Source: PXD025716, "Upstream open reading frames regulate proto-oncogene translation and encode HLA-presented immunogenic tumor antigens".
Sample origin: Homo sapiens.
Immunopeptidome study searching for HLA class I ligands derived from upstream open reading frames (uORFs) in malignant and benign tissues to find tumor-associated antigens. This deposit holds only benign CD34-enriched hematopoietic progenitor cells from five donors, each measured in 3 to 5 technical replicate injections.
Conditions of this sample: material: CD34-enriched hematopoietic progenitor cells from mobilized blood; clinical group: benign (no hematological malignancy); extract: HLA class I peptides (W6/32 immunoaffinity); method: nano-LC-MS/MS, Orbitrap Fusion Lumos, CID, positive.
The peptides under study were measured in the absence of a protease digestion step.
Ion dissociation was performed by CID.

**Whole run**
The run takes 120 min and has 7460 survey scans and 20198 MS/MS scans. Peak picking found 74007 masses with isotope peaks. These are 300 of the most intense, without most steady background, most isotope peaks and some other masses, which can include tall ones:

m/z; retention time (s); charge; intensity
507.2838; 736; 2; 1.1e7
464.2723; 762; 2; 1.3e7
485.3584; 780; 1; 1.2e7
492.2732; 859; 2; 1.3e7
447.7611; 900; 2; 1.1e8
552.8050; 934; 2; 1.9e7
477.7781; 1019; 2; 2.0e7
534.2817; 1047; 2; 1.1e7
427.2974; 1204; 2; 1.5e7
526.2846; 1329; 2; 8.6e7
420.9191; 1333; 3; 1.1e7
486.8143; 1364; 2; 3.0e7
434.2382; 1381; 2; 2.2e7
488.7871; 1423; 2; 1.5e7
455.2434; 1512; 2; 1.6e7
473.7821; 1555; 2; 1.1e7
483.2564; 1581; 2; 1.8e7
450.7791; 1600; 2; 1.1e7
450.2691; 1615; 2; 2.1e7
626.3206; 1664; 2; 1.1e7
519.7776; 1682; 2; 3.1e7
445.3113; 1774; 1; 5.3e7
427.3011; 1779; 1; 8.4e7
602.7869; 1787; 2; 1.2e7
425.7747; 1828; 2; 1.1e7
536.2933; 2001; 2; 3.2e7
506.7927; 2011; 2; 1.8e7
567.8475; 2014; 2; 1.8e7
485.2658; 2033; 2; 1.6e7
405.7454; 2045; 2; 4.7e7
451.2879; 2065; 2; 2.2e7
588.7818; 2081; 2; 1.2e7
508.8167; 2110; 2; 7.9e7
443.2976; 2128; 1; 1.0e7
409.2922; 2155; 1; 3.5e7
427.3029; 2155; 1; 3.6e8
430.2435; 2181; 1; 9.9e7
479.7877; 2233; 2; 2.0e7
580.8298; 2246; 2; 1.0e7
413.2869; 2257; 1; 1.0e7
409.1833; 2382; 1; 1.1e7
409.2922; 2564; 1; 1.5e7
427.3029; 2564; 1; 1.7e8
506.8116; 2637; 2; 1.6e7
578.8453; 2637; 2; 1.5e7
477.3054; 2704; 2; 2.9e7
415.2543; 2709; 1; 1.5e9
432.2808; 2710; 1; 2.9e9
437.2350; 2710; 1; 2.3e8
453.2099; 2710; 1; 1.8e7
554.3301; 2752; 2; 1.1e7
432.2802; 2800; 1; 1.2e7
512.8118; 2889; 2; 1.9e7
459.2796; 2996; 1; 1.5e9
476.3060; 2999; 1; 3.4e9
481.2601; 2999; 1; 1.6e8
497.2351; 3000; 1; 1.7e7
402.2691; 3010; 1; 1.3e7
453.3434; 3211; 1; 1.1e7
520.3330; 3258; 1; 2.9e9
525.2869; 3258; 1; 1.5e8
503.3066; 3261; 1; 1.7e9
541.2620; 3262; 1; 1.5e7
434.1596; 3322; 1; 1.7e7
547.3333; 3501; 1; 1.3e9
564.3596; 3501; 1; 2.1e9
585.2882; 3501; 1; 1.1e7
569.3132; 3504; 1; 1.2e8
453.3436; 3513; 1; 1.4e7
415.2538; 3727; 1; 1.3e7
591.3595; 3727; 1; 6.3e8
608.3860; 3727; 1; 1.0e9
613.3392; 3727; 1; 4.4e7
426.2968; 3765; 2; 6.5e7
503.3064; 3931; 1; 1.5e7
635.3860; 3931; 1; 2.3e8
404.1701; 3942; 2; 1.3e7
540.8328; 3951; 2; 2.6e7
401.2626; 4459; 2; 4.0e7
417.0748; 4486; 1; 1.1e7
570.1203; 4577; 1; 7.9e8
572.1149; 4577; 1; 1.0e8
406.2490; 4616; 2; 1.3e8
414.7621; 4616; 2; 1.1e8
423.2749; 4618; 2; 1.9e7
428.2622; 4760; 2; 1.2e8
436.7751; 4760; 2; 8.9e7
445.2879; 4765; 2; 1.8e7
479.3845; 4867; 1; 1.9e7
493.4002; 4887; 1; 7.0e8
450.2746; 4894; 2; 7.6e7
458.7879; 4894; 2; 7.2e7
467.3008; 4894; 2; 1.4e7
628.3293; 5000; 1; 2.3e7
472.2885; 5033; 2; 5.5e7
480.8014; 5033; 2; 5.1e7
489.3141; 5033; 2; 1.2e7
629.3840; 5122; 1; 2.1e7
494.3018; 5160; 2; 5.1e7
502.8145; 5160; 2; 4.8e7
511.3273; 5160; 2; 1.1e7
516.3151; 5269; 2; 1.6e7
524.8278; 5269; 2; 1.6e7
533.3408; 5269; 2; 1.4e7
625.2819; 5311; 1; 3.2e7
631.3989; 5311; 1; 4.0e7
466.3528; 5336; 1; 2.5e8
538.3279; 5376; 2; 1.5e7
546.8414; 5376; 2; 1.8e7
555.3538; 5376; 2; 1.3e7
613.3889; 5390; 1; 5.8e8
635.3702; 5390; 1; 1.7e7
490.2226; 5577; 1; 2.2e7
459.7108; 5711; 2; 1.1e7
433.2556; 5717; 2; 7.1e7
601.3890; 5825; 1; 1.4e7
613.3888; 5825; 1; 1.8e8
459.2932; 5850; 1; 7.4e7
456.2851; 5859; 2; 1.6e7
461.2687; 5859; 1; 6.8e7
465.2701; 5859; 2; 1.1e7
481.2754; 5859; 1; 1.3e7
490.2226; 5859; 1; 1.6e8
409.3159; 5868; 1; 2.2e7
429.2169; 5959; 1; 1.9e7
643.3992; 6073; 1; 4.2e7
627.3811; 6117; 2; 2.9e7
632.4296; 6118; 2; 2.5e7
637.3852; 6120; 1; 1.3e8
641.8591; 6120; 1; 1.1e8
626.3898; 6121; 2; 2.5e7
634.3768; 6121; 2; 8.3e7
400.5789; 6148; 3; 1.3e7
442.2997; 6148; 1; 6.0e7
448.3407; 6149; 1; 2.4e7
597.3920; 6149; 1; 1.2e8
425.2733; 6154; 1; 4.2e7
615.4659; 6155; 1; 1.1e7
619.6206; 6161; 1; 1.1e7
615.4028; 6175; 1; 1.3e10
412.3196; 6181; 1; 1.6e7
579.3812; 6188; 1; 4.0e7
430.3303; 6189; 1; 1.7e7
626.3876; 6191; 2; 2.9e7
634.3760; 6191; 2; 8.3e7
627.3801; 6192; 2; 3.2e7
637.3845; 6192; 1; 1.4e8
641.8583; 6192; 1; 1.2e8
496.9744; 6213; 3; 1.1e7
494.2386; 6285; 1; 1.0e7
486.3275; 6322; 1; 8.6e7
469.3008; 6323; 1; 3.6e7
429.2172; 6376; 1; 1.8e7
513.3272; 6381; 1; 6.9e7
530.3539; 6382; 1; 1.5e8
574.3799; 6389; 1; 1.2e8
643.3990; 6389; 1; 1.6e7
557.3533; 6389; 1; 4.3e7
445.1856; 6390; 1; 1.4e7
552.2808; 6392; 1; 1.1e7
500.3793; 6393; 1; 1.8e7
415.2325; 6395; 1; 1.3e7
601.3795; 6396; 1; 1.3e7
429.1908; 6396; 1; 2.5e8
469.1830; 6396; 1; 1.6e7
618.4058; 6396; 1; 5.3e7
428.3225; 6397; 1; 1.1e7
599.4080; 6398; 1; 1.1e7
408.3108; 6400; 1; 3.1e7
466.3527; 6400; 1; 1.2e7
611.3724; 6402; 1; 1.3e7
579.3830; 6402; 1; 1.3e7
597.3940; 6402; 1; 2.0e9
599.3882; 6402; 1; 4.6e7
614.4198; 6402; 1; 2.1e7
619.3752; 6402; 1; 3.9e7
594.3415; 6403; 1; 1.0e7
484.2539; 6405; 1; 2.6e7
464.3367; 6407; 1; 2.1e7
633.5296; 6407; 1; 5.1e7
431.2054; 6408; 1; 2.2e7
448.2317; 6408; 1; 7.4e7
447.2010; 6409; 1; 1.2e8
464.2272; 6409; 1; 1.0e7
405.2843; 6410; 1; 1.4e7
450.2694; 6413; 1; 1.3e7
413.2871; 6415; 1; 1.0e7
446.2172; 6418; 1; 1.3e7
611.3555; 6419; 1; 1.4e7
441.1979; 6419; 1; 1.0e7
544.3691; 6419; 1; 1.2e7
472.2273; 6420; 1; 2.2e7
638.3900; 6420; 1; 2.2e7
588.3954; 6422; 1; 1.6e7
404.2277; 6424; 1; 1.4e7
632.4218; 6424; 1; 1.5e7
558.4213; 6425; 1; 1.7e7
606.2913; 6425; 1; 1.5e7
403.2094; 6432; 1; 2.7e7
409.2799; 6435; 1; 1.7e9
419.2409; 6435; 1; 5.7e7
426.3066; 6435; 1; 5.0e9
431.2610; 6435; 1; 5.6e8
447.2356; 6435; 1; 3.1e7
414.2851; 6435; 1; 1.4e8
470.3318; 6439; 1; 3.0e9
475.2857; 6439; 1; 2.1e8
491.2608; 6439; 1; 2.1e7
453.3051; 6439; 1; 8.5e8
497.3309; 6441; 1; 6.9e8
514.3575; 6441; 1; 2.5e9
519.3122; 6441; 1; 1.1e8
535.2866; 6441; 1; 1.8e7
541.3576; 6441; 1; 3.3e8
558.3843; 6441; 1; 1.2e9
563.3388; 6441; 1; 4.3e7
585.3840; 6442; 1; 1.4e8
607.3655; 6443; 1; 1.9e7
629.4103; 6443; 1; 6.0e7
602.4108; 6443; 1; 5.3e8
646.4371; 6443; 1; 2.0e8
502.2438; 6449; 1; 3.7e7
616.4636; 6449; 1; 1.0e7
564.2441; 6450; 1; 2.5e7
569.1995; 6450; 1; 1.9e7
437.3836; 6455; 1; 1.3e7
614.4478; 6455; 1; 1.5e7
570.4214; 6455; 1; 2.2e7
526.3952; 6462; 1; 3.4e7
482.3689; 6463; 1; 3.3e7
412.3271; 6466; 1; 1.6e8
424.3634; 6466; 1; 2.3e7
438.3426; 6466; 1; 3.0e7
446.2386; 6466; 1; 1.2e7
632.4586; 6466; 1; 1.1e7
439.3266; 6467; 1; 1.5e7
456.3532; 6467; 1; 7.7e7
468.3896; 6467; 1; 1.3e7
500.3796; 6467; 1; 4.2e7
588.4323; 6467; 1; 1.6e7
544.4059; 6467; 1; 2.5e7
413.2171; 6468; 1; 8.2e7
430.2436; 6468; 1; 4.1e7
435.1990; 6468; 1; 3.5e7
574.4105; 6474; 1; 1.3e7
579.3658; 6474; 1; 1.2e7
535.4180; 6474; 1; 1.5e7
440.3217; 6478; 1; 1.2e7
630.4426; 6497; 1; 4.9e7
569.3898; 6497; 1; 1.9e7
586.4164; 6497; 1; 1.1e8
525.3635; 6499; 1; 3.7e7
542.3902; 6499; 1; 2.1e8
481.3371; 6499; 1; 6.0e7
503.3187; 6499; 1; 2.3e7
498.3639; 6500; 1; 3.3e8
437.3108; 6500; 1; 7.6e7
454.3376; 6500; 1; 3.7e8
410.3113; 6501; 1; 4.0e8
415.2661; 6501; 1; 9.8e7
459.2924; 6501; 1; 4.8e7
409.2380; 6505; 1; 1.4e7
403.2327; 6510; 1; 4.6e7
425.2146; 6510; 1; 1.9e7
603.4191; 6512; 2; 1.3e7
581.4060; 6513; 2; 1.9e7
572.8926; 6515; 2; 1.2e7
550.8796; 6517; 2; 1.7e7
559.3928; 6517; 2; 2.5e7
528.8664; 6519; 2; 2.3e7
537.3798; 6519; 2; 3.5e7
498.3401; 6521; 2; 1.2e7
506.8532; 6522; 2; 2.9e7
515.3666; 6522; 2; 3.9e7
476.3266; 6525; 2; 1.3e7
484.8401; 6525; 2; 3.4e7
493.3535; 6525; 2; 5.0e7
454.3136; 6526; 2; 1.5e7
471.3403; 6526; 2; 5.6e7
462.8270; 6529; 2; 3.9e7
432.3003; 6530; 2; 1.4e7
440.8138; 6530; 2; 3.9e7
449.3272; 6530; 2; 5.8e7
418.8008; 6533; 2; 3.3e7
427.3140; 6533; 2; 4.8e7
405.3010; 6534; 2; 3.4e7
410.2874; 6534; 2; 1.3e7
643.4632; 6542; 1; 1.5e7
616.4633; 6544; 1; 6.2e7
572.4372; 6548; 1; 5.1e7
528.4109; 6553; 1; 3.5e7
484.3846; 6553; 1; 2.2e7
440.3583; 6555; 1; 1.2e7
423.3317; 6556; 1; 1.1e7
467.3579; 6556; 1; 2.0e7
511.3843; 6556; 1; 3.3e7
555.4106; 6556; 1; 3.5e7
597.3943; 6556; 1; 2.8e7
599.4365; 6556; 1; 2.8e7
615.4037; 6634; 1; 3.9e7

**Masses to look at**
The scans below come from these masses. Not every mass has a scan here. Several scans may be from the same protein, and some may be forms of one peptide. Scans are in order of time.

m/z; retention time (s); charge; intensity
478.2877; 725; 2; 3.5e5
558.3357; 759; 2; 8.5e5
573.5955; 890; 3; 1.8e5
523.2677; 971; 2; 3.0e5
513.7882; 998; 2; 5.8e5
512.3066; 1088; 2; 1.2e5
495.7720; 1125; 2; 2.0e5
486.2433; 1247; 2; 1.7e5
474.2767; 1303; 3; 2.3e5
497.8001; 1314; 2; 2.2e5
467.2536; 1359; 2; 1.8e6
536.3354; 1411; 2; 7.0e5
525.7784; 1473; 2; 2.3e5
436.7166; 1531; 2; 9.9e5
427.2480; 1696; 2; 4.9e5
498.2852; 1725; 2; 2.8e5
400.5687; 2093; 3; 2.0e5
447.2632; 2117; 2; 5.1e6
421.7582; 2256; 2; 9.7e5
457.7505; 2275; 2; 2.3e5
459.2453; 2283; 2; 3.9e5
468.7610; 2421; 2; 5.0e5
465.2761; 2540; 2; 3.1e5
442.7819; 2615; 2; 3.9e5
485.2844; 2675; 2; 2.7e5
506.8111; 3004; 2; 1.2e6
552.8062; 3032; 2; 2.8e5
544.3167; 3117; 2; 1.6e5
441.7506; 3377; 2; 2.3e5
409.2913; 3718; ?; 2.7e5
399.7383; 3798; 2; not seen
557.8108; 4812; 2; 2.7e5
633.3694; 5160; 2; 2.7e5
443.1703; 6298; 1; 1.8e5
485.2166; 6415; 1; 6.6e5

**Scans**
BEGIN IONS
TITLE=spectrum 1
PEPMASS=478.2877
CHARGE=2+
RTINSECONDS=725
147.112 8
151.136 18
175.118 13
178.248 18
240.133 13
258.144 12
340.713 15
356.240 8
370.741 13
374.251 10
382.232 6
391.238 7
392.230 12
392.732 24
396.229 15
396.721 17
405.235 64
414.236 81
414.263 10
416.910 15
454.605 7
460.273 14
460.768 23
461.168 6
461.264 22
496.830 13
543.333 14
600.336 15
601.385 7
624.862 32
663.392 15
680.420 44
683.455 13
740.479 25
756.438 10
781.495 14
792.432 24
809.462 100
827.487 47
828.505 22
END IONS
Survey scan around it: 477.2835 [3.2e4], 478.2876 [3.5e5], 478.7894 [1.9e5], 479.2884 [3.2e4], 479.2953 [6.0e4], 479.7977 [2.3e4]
Peptide: KARGPGLEK
Certainty: 0.99
Source protein: Filamin-A (FLNA, P21333)
Explained peaks: 147.112: y1 | 258.144: y2-H2O | 340.713: b7++ | 356.240: b3 | 396.229: b4-NH3 | 396.721: b8-NH3++ | 405.235: b8++ | 414.236: y8++ | 600.336: y6 | 663.392: b7-NH3 | 680.420: b7 | 756.438: y7 | 792.432: b8-NH3 | 809.462: b8

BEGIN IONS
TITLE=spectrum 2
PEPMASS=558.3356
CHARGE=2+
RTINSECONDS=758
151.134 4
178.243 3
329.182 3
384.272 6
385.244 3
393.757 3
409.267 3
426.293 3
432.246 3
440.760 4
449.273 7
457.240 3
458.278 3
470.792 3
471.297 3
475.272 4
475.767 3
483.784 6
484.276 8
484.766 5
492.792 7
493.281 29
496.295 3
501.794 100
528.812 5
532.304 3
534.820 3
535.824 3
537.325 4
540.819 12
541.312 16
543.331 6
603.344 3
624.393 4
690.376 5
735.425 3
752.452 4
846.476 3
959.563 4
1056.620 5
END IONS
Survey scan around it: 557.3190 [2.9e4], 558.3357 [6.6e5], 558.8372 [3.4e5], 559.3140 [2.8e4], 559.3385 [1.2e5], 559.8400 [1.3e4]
Peptide: unknown

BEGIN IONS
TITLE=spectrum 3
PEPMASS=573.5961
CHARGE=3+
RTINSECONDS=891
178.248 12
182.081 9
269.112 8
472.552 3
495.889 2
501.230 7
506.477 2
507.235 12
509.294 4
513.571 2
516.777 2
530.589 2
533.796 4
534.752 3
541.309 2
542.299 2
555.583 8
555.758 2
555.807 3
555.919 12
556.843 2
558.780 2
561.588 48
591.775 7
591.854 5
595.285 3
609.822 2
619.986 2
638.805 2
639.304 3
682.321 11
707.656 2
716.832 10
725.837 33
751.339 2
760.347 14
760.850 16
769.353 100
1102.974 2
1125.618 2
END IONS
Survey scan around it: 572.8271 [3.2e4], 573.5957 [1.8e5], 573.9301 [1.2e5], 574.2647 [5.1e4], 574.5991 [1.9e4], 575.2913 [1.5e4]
Peptide: no confident match

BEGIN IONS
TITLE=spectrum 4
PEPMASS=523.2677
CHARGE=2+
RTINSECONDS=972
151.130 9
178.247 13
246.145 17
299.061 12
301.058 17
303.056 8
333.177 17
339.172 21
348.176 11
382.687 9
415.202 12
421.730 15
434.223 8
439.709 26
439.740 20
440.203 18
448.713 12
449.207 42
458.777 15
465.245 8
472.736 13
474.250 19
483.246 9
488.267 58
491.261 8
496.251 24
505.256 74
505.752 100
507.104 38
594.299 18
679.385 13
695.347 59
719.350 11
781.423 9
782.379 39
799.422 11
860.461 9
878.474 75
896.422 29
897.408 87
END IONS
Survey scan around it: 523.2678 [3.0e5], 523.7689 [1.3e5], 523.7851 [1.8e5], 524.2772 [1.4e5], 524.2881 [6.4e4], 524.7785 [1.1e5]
Peptide: EPRQTTSNL
Certainty: 0.90
Source protein: 26S proteasome non-ATPase regulatory subunit 14 (PSMD14, O00487)
Explained peaks: 246.145: y2 | 333.177: y3 | 348.176: b6-H2O++ | 434.223: y4 | 448.713: b8-H2O++ | 449.207: b8-NH3++ | 594.299: b5-H2O | 695.347: b6-H2O | 782.379: b7-H2O | 896.422: b8-H2O | 897.408: b8-NH3

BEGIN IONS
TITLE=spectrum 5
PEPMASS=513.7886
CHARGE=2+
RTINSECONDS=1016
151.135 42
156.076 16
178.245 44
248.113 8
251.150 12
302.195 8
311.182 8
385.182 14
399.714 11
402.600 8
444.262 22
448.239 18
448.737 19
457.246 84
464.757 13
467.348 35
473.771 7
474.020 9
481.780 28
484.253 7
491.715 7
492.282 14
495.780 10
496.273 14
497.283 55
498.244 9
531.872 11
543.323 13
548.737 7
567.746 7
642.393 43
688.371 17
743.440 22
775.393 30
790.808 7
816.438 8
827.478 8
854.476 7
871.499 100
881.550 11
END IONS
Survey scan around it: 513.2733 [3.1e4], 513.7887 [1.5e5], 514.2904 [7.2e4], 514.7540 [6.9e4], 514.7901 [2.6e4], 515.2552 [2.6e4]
Peptide: RLSSVVTQH
Certainty: 0.99
Source protein: Tyrosine--tRNA ligase, cytoplasmic (YARS1, P54577)
Explained peaks: 156.076: y1 | 385.182: y3 | 484.253: y4 | 543.323: b5 | 642.393: b6 | 743.440: b7 | 854.476: b8-NH3 | 871.499: b8

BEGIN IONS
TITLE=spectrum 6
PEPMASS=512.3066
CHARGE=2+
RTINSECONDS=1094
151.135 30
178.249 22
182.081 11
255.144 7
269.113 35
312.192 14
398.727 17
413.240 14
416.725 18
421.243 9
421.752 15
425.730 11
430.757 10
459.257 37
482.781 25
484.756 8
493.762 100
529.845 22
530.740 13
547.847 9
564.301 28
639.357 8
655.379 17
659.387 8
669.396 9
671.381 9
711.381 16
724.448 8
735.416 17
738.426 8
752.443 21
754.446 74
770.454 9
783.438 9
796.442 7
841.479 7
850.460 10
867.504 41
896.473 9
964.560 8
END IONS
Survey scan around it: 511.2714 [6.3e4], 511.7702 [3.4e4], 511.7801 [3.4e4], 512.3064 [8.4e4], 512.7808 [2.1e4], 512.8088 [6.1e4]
Peptide: RPVASQLPR
Certainty: 0.80
Other contenders: RPLGSIQRP (0.10)
Source protein: Prohibitin 1 (PHB1, P35232), if the peptide is right
Explained peaks for the leading candidate: 255.144: y2-NH3 | 639.357: b6 | 671.381: y6 | 724.448: a7 | 735.416: b7-NH3 | 752.443: b7 | 770.454: y7 | 867.504: y8

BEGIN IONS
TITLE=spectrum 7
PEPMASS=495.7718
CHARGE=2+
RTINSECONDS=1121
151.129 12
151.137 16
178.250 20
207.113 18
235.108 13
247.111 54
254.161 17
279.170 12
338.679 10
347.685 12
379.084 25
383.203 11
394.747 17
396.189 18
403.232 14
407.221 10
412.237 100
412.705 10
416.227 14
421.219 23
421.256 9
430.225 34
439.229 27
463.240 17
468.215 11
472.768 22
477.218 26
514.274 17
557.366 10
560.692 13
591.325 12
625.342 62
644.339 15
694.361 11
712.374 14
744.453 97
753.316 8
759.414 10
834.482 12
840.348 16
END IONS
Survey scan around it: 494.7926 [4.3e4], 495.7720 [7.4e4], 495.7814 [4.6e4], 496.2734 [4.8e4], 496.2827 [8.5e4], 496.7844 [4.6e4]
Peptide: RPENKSFL
Certainty: 0.98
Source protein: Deoxynucleoside triphosphate triphosphohydrolase SAMHD1 (SAMHD1, Q9Y3Z3)
Explained peaks: 254.161: b2 | 279.170: y2 | 347.685: b6-H2O++ | 383.203: b3 | 421.219: b7-H2O++ | 430.225: b7++ | 625.342: b5 | 694.361: b6-H2O | 712.374: b6

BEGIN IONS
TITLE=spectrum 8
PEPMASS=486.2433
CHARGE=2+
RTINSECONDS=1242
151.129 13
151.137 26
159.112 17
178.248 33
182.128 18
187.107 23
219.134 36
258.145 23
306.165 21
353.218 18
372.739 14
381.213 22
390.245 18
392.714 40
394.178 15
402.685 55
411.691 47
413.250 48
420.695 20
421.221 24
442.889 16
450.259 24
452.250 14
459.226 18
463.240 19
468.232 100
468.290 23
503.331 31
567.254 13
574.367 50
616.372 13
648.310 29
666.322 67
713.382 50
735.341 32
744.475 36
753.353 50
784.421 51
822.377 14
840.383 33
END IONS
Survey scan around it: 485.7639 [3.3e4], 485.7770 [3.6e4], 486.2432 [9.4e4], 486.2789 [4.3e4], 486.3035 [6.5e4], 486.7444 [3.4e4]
Peptide: TPSHGSVSSL
Certainty: 0.90
Source protein: Epidermal growth factor receptor substrate 15-like 1 (EPS15L1, Q9UBC2)
Explained peaks: 219.134: y2 | 258.145: a3 | 306.165: y3 | 411.691: b9-H2O++ | 420.695: b9++ | 567.254: b6 | 648.310: b7-H2O | 666.322: b7 | 735.341: b8-H2O | 753.353: b8 | 822.377: b9-H2O | 840.383: b9

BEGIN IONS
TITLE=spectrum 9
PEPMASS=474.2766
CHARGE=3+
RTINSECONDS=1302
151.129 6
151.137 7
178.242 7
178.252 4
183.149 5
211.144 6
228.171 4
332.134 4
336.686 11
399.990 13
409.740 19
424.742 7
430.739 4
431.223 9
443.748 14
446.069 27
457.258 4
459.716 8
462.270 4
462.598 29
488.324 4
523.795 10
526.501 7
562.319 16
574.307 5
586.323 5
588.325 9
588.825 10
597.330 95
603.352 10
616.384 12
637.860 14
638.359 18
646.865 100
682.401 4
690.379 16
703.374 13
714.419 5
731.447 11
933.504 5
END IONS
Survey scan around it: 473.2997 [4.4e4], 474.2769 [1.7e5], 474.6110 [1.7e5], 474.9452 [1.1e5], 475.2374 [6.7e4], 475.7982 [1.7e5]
Peptide: KVFIDKQTNLSK
Certainty: 0.99
Source protein: CUGBP Elav-like family member 2 (CELF2, O95319) (or a close relative)
Explained peaks: 211.144: b2-NH3 | 228.171: b2 | 336.686: y6-H2O++ | 409.740: y7++ | 488.324: b4 | 523.795: y9++ | 562.319: y5 | 586.323: b5-NH3 | 588.325: y10-H2O++ | 588.825: y10-H2O++ M+1 | 597.330: y10++ | 603.352: b5 | 637.860: b11++ | 638.359: b11++ M+1 | 646.865: y11++ | 690.379: y6 | 714.419: b6-NH3 | 731.447: b6 | 933.504: y8

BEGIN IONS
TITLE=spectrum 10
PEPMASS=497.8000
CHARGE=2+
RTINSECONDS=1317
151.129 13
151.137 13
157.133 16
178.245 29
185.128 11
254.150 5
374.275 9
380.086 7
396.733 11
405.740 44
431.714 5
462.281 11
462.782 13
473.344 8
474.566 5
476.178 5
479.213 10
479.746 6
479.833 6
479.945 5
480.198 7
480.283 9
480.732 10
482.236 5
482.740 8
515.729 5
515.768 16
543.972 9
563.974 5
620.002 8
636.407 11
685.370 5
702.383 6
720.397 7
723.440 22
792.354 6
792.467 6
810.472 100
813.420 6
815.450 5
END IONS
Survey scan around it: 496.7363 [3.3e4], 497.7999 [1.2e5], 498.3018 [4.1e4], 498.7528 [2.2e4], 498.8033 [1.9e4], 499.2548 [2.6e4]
Peptide: ALSSYVVKK
Certainty: 0.99
Source protein: E3 ubiquitin-protein ligase HERC2 (HERC2, O95714)
Explained peaks: 157.133: a2 | 185.128: b2 | 254.150: b3-H2O | 374.275: y3 | 396.733: y7-H2O++ | 405.740: y7++ | 462.281: y8++ | 462.782: y8++ M+1 | 473.344: y4 | 636.407: y5 | 702.383: b7-H2O | 720.397: b7 | 723.440: y6 | 792.467: y7-H2O | 810.472: y7

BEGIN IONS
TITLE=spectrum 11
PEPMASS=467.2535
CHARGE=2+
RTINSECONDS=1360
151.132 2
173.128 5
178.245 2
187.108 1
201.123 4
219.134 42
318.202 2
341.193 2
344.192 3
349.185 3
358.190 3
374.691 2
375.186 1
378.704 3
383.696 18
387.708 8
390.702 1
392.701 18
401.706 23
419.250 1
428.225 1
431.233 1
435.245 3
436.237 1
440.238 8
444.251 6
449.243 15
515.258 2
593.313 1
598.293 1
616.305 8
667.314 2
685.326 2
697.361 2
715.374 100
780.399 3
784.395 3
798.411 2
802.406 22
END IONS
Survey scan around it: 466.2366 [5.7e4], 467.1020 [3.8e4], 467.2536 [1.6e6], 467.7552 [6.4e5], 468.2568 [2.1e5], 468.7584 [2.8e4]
Peptide: SPRSSTVSL
Certainty: 0.99
Source protein: Bridge-like lipid transfer protein family member 3B (BLTP3B, A0JNW5)
Explained peaks: 187.108: VS internal | 201.123: y2-H2O | 219.134: y2 | 318.202: y3 | 341.193: b3 | 349.185: b7-H2O++ | 358.190: b7++ | 375.186: SSTV internal | 392.701: b8-H2O++ | 401.706: b8++ | 419.250: y4 | 428.225: b4 | 515.258: b5 | 593.313: y6 | 598.293: b6-H2O | 616.305: b6 | 697.361: b7-H2O | 715.374: b7 | 784.395: b8-H2O | 802.406: b8

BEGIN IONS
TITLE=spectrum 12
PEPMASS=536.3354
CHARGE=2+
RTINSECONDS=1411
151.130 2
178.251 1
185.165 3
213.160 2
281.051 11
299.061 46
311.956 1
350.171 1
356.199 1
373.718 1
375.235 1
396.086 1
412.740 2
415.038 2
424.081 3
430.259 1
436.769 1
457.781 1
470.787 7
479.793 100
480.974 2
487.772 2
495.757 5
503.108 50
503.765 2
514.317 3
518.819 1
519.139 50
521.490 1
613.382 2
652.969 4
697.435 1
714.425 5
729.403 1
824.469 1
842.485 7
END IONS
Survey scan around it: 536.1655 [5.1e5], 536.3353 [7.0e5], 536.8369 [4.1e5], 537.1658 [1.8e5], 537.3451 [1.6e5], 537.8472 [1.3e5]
Peptide: IVQTVRSRL
Certainty: 0.99
Source protein: Terminal nucleotidyltransferase 5C (TENT5C, Q5VWP2)
Explained peaks: 185.165: a2 | 213.160: b2 | 375.235: y3 | 430.259: y7++ | 470.787: b8++ | 479.793: y8++ | 613.382: y5-NH3 | 697.435: b6 | 714.425: y6-NH3 | 842.485: y7-NH3

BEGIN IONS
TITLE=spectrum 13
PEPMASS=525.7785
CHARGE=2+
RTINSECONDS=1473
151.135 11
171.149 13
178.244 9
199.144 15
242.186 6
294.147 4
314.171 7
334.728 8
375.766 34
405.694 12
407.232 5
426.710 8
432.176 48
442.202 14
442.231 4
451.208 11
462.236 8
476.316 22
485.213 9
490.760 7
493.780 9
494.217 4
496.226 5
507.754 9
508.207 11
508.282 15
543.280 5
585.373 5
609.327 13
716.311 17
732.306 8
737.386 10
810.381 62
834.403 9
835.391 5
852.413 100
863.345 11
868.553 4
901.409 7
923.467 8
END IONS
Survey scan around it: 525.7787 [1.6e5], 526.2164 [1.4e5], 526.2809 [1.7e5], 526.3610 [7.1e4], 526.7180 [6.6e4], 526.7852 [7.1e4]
Peptide: VVDQTTLM(ox)K
Certainty: 0.99
Source protein: Transformation/transcription domain-associated protein (TRRAP, Q9Y4A5)
Explained peaks: 171.149: a2 | 199.144: b2 | 294.147: y2 | 314.171: b3 | 407.232: y3 | 426.710: y7++ | 442.231: b4 | 493.780: precursor-CH4SO++ | 508.282: y4 | 543.280: b5 | 609.327: y5 | 737.386: y6 | 834.403: y7-H2O | 835.391: y7-NH3 | 852.413: y7

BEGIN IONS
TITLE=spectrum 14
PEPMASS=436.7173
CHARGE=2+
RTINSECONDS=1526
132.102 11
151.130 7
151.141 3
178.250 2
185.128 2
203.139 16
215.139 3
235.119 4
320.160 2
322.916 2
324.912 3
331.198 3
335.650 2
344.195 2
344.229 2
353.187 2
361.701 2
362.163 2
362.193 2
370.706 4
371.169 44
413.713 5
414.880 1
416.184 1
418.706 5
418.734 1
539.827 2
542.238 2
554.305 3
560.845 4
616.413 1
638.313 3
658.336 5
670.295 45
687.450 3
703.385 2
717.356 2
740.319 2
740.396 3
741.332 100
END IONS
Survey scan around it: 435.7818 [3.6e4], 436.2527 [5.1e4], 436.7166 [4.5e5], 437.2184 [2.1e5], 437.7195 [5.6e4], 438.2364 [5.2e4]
Peptide: HPSGYGAAL
Certainty: 0.99
Source protein: Nuclear factor of activated T-cells, cytoplasmic 1 (NFATC1, O95644)
Explained peaks: 132.102: y1 | 185.128: y2-H2O | 203.139: y2 | 235.119: b2 | 331.198: y4 | 335.650: b7++ | 362.163: b8-H2O++ | 371.169: b8++ | 542.238: b5 | 638.313: y7 | 670.295: b7 | 717.356: y8-H2O | 741.332: b8

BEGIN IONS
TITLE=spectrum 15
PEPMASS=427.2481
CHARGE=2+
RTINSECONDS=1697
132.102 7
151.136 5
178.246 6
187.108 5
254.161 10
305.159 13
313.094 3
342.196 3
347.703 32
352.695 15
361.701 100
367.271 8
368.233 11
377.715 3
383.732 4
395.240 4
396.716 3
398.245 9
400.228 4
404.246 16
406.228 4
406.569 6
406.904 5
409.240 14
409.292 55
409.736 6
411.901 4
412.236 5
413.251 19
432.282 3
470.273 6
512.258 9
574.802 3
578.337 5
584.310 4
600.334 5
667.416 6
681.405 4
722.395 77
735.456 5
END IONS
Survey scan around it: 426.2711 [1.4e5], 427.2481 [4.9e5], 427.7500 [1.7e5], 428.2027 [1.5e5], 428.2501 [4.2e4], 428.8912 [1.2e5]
Peptide: RPGSGGPLL
Certainty: 0.50
Other contenders: SPRGGGPLI (0.05); none of these (0.45)
Explained peaks for the leading candidate: 132.102: y1 | 254.161: b2 | 305.159: b7++ | 352.695: b8-H2O++ | 361.701: b8++ | 512.258: b6 | 600.334: y7 | 722.395: b8

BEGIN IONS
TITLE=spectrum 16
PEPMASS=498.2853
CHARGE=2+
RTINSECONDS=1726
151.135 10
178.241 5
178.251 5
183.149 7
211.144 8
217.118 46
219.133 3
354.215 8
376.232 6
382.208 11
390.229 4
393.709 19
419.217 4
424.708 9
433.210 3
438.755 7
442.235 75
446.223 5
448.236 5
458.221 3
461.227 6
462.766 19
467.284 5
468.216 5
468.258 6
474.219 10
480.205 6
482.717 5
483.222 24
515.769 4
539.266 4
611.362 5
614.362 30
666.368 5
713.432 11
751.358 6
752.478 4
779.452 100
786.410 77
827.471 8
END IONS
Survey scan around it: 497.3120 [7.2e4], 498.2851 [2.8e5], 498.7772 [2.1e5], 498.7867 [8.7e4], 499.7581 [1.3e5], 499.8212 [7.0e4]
Peptide: APNVQRIPT
Certainty: 0.99
Source protein: RNA-binding protein 47 (RBM47, A0AV96)
Explained peaks: 183.149: IP-CO internal | 211.144: IP internal | 217.118: y2 | 354.215: a4 | 382.208: b4 | 390.229: b7++ | 438.755: b8++ | 462.766: y8++ | 614.362: y5 | 666.368: b6 | 713.432: y6 | 779.452: b7 | 827.471: y7

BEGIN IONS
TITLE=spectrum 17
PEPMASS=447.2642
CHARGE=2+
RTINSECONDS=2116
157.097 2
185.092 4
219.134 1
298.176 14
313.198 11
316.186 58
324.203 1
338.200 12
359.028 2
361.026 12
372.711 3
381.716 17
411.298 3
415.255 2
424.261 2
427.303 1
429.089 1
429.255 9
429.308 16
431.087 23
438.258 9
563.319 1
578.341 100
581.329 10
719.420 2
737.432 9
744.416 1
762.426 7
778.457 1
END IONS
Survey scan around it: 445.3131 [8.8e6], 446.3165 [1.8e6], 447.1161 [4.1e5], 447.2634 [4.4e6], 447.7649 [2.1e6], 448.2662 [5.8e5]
Peptide: GVRPPAPSL
Certainty: 0.99
Source protein: Sortilin-related receptor (SORL1, Q92673)
Explained peaks: 157.097: b2 | 185.092: PS internal | 219.134: y2 | 298.176: y3-H2O | 313.198: b3 | 316.186: y3 | 338.200: b7++ | 372.711: b8-H2O++ | 381.716: b8++ | 438.258: precursor-H2O++ | 563.319: y6-H2O | 578.341: b6 | 581.329: y6 | 719.420: y7-H2O | 737.432: y7 | 744.416: b8-H2O | 762.426: b8

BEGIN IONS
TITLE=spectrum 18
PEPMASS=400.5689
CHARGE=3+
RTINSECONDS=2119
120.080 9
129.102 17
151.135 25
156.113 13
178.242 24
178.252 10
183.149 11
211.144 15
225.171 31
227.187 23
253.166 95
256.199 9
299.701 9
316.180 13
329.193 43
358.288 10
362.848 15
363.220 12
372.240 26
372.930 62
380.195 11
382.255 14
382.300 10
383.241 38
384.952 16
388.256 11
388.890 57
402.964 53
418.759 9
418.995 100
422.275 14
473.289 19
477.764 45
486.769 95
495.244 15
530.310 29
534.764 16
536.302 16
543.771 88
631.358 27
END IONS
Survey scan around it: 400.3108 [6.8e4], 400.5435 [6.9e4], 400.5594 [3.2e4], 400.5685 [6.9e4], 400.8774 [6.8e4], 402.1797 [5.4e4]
Peptide: KVPPFTFHVK
Certainty: 0.99
Source protein: Caveolae-associated protein 1 (CAVIN1, Q6NZI2)
Explained peaks: 120.080: F immonium | 129.102: y1-H2O | 211.144: b2-NH3 | 316.180: y5++ | 383.241: y3 | 422.275: b4 | 477.764: b8++ | 486.769: y8++ | 530.310: y4 | 536.302: y9++ | 631.358: y5

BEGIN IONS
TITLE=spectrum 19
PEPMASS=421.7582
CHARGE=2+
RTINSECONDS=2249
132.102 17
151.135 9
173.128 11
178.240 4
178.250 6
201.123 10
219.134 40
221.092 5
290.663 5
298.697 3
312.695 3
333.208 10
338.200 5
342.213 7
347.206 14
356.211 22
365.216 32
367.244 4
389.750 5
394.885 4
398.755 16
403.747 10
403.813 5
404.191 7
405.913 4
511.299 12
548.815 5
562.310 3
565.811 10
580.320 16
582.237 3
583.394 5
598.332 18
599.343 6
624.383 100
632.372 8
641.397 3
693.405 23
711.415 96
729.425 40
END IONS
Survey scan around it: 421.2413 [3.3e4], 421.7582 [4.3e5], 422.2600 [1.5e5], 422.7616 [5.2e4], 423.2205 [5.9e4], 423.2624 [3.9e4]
Peptide: IPRGSLSL
Certainty: 0.99
Source protein: Transformation/transcription domain-associated protein (TRRAP, Q9Y4A5)
Explained peaks: 132.102: y1 | 201.123: y2-H2O | 219.134: y2 | 312.695: b6++ | 347.206: b7-H2O++ | 356.211: b7++ | 365.216: y7++ | 367.244: b3 | 511.299: b5 | 598.332: PRGSLS internal | 624.383: b6 | 632.372: y6 | 693.405: b7-H2O | 711.415: b7 | 729.425: y7

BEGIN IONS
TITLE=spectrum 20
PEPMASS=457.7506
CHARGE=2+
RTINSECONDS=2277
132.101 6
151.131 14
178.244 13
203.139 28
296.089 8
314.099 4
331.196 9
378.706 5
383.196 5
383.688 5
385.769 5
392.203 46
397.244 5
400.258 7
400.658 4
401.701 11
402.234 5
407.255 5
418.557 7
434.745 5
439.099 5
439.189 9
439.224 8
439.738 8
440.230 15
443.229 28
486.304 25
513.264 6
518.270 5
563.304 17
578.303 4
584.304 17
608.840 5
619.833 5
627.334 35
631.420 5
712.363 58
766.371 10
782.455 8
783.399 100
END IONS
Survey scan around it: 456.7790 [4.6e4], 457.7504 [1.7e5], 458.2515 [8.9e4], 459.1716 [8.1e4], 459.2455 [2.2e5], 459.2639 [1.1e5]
Peptide: LPNSTAQAL
Certainty: 0.90
Other contenders: GTSVAPAQAL (0.10)
Source protein: ATP-binding cassette sub-family A member 2 (ABCA2, Q9BZC7)
Explained peaks for the leading candidate: 132.101: y1 | 203.139: y2 | 331.196: y3 | 402.234: y4 | 513.264: b5 | 584.304: b6 | 712.363: b7 | 766.371: b8-NH3 | 783.399: b8

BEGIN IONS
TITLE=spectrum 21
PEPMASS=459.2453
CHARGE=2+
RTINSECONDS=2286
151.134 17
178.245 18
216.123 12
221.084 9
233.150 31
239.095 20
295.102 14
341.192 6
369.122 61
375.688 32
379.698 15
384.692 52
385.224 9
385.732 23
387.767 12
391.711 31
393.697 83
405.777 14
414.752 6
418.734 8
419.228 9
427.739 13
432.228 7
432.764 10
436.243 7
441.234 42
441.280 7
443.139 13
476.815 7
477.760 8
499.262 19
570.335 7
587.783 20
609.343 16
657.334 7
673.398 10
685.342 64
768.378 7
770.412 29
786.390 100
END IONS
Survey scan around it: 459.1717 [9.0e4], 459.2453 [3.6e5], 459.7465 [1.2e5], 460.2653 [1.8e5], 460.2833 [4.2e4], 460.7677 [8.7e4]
Peptide: SPRASWTL
Certainty: 0.75
Other contenders: RSPGTWTI (0.20)
Source protein: BCAS3 microtubule associated cell migration factor (BCAS3, Q9H6U6), if the peptide is right
Explained peaks for the leading candidate: 233.150: y2 | 341.192: b3 | 384.692: b7-H2O++ | 393.697: b7++ | 419.228: y3 | 499.262: b5 | 685.342: b6 | 768.378: b7-H2O | 786.390: b7

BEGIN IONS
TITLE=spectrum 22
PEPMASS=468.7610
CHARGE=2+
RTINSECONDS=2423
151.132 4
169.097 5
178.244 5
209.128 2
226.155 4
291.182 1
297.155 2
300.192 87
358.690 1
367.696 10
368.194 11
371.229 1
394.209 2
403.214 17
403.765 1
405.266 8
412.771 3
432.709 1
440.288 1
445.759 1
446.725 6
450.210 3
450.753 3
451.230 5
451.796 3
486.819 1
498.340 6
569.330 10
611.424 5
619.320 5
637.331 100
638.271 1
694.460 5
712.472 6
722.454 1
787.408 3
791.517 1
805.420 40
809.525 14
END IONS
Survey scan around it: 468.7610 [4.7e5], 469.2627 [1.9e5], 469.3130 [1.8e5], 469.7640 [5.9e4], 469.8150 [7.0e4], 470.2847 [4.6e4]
Peptide: APAQTPAPAL
Certainty: 0.98
Source protein: Eukaryotic translation initiation factor 3 subunit F (EIF3F, O00303)
Explained peaks: 169.097: b2 | 297.155: PAQ internal | 300.192: y3 | 368.194: b4 | 371.229: y4 | 451.230: b5-H2O | 569.330: y6 | 619.320: b7-H2O | 637.331: b7 | 787.408: b9-H2O | 805.420: b9

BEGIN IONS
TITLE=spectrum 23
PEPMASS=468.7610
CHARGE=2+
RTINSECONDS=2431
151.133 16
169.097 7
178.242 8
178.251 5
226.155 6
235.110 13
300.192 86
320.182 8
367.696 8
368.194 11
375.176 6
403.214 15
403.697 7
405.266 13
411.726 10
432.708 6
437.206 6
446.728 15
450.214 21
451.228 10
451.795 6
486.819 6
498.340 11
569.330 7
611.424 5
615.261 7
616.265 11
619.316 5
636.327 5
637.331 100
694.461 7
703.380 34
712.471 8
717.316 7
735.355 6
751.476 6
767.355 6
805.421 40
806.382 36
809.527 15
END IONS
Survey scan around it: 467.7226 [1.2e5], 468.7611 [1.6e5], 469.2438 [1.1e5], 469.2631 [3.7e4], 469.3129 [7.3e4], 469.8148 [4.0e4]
The same precursor as scan 22 and at about the same time. Shared peaks include scan 22's b2, b4, b7, b9, y3 and y6.
Peptide: APAQTPAPAL
Certainty: 0.90
Source protein: Eukaryotic translation initiation factor 3 subunit F (EIF3F, O00303)
Explained peaks: 169.097: b2 | 300.192: y3 | 368.194: b4 | 451.228: b5-H2O | 569.330: y6 | 619.316: b7-H2O | 637.331: b7 | 805.421: b9

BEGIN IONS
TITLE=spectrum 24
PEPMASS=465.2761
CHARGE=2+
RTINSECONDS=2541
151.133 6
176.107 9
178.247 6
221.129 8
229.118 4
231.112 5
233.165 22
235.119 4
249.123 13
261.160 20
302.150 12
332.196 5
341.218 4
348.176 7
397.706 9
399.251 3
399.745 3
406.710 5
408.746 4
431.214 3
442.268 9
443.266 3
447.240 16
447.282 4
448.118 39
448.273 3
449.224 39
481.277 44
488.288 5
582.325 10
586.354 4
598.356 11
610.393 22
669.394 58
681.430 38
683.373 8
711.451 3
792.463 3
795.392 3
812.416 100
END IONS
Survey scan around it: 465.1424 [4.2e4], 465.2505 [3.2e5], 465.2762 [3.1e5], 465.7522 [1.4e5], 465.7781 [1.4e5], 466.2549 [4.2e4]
Peptide: FLAGVPTPK
Certainty: 0.90
Source protein: G1/S-specific cyclin-D2 (CCND2, P30279)
Explained peaks: 233.165: a2 | 261.160: b2 | 332.196: b3 | 341.218: LAGV internal | 442.268: y4 | 488.288: b5 | 598.356: y6 | 669.394: y7
Another precursor seems to contribute: APVNVTTEV [z=2] - 348.176: y3 | 449.224: y4 | 481.277: b5 | 582.325: b6 | 683.373: b7 | 812.416: b8

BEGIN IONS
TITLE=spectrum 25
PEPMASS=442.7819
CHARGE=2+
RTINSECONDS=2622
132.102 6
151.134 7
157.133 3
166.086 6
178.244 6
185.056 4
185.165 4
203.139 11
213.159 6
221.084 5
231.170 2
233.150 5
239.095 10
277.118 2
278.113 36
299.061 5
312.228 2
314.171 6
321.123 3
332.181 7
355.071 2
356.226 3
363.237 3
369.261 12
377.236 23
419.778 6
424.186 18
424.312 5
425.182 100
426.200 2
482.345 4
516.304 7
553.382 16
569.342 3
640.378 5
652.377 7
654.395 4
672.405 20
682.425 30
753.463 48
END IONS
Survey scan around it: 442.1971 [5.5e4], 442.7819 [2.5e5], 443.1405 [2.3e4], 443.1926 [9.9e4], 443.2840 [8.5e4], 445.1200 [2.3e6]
Peptide: IVRIAEAL
Certainty: 0.99
Source protein: DNA replication licensing factor MCM5 (MCM5, P33992)
Explained peaks: 132.102: y1 | 185.165: a2 | 203.139: y2 | 213.159: b2 | 314.171: y3-H2O | 332.181: y3 | 369.261: b3 | 377.236: b7++ | 482.345: b4 | 516.304: y5 | 553.382: b5 | 654.395: y6-H2O | 672.405: y6 | 682.425: b6 | 753.463: b7

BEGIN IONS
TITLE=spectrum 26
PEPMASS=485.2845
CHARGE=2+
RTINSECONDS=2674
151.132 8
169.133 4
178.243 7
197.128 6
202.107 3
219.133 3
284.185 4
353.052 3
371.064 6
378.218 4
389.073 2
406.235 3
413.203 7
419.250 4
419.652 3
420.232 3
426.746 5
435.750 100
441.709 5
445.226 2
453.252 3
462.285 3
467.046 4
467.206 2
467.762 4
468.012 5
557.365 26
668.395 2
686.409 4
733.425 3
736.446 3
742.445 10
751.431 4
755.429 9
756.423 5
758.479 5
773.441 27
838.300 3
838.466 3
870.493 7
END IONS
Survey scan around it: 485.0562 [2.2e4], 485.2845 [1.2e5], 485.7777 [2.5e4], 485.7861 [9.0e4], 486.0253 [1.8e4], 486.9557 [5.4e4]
Peptide: VPSEPKLSL
Certainty: 0.99
Source protein: 2',5'-phosphodiesterase 12 (PDE12, Q6L8Q7)
Explained peaks: 169.133: a2 | 197.128: b2 | 219.133: y2 | 378.218: y7-H2O++ | 413.203: b4 | 426.746: y8-H2O++ | 435.750: y8++ | 557.365: y5 | 668.395: y6-H2O | 686.409: y6 | 733.425: b7-H2O | 751.431: b7 | 755.429: y7-H2O | 773.441: y7 | 838.466: b8 | 870.493: y8

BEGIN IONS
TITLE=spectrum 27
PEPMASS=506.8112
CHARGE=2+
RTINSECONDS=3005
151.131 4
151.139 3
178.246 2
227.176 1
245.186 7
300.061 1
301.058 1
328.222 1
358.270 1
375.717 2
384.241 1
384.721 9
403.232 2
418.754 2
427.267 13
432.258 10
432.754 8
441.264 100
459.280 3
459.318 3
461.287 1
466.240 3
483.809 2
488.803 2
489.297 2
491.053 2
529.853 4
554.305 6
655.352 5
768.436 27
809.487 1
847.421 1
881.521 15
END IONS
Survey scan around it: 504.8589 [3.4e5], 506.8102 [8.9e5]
Peptide: NPRSVTLLI
Certainty: 0.99
Source protein: T-complex protein 1 subunit zeta (CCT6A, P40227)
Explained peaks: 227.176: y2-H2O | 245.186: y2 | 328.222: TLL internal | 358.270: y3 | 375.717: b7-H2O++ | 384.721: b7++ | 432.258: b8-H2O++ | 432.754: b8-NH3++ | 441.264: b8++ | 459.318: y4 | 554.305: b5 | 655.352: b6 | 768.436: b7 | 881.521: b8

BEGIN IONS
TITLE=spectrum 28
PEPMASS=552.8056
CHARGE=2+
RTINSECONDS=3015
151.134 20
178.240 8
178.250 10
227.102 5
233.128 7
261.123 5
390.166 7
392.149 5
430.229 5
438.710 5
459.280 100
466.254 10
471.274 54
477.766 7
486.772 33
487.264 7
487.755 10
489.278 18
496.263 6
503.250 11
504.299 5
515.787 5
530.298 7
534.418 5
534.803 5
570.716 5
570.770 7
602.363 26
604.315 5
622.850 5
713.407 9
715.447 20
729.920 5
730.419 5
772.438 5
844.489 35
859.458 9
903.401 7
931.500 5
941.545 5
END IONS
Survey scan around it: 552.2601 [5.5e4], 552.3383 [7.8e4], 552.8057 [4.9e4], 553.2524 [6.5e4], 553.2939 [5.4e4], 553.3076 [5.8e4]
Peptide: YPEILRSNL
Certainty: 0.99
Source protein: ATP-dependent RNA helicase DHX15 (DHX15, O43143)
Explained peaks: 227.102: PE internal | 233.128: a2 | 261.123: b2 | 390.166: b3 | 471.274: y8++ | 489.278: y4 | 503.250: b4 | 602.363: y5 | 715.447: y6 | 772.438: b6 | 844.489: y7 | 941.545: y8

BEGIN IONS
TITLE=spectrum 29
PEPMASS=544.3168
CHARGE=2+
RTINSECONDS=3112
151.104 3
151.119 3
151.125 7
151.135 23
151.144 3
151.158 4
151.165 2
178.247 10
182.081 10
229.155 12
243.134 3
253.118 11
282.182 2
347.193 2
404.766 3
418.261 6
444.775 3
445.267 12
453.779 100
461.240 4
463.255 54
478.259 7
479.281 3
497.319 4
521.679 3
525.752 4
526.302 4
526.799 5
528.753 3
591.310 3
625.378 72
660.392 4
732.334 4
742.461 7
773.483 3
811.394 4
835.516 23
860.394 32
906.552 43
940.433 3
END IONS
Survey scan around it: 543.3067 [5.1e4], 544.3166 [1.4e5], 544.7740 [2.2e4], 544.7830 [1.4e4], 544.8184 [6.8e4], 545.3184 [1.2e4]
Peptide: RLNLQPLAY
Certainty: 0.99
Source protein: Diphthine--ammonia ligase (DPH6, Q7L8W6)
Explained peaks: 182.081: y1 | 253.118: y2 | 282.182: PLA internal | 418.261: b7++ | 444.775: b8-H2O++ | 445.267: b8-NH3++ | 453.779: b8++ | 463.255: y4 | 497.319: b4 | 591.310: y5 | 625.378: b5 | 835.516: b7 | 906.552: b8

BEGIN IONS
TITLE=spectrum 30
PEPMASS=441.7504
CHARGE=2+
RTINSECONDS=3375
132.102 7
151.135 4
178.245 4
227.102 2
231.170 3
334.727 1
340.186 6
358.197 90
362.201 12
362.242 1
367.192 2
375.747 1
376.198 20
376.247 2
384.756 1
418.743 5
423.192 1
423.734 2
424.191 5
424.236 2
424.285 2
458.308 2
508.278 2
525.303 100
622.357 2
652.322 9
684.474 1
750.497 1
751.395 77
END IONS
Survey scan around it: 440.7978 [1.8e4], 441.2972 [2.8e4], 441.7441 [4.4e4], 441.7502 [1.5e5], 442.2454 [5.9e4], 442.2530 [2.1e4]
Peptide: IPTNVPEL
Certainty: 0.70
Other contenders: GLGPTVPEL (0.10); none of these (0.20)
Source protein: Menin (MEN1, O00255), if the peptide is right
Explained peaks for the leading candidate: 132.102: y1 | 227.102: PE internal | 340.186: y3-H2O | 358.197: y3 | 508.278: b5-NH3 | 525.303: b5 | 622.357: b6 | 751.395: b7

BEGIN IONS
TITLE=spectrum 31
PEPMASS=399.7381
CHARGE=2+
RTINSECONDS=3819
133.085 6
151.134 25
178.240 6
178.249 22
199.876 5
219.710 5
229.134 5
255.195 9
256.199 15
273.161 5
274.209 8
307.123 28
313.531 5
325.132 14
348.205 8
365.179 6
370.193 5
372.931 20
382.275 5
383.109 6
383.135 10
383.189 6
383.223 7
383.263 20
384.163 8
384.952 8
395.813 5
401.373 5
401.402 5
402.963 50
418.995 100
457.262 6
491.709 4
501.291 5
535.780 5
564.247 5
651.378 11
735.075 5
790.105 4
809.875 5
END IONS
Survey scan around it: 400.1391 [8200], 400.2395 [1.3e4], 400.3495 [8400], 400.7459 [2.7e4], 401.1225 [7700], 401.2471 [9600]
Peptide: none found

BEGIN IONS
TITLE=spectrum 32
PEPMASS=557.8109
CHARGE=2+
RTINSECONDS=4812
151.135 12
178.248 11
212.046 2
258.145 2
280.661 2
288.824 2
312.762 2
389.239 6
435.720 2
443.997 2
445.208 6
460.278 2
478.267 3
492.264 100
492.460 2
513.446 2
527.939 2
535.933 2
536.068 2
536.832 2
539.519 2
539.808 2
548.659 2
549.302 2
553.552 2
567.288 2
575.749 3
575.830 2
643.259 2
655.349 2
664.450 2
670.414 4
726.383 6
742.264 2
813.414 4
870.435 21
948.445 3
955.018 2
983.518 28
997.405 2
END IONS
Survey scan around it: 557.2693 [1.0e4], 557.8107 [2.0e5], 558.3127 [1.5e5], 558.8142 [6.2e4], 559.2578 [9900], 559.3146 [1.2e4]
Peptide: APFEPLASGIL
Certainty: 0.99
Source protein: Metalloproteinase inhibitor 1 (TIMP1, P01033)
Explained peaks: 258.145: SGI internal | 389.239: y4 | 445.208: b4 | 460.278: y5 | 549.302: precursor-NH3++ | 655.349: b6 | 670.414: y7 | 726.383: b7 | 813.414: b8 | 870.435: b9 | 983.518: b10

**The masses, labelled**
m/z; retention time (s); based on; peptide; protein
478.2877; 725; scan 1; KARGPGLEK; FLNA
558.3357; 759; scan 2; no label; -
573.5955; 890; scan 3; no label; -
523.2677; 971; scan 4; EPRQTTSNL; PSMD14
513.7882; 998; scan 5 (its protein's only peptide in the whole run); RLSSVVTQH; YARS1 (rests on one peptide)
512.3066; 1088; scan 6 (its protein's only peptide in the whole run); RPVASQLPR (uncertain); PHB1, if the peptide is right (rests on one peptide)
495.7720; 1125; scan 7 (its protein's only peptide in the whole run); RPENKSFL; SAMHD1 (rests on one peptide)
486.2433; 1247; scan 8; TPSHGSVSSL; EPS15L1
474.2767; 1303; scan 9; KVFIDKQTNLSK; CELF2 (or a close relative)
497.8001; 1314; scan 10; ALSSYVVKK; HERC2
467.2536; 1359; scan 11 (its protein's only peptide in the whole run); SPRSSTVSL; BLTP3B (rests on one peptide)
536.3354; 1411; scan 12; IVQTVRSRL; TENT5C
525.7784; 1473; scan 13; VVDQTTLM(ox)K; TRRAP
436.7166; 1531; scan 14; HPSGYGAAL; NFATC1
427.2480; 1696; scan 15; RPGSGGPLL (uncertain); -
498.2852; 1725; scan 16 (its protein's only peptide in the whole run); APNVQRIPT; RBM47 (rests on one peptide)
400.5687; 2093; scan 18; KVPPFTFHVK; CAVIN1
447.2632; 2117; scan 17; GVRPPAPSL; SORL1
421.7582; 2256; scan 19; IPRGSLSL; TRRAP
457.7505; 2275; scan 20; LPNSTAQAL; ABCA2
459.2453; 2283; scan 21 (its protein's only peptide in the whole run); SPRASWTL (uncertain); BCAS3, if the peptide is right (rests on one peptide)
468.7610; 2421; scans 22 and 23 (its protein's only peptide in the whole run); APAQTPAPAL; EIF3F (rests on one peptide)
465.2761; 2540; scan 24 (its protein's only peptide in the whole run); FLAGVPTPK; CCND2 (rests on one peptide)
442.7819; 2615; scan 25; IVRIAEAL; MCM5
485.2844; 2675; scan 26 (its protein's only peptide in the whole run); VPSEPKLSL; PDE12 (rests on one peptide)
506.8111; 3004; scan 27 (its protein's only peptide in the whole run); NPRSVTLLI; CCT6A (rests on one peptide)
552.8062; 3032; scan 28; YPEILRSNL; DHX15
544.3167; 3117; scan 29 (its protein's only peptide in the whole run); RLNLQPLAY; DPH6 (rests on one peptide)
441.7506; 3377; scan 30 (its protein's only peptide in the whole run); IPTNVPEL (uncertain); MEN1, if the peptide is right (rests on one peptide)
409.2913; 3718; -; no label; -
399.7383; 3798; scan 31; no label; -
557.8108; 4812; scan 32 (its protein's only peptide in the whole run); APFEPLASGIL; TIMP1 (rests on one peptide)
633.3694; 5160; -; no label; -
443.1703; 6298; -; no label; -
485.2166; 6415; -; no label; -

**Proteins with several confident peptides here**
- Scans 13 and 19: 2 peptides of Transformation/transcription domain-associated protein (TRRAP, Q9Y4A5). These scans cover residues 11-19 and 215-222 of its 3859 residues.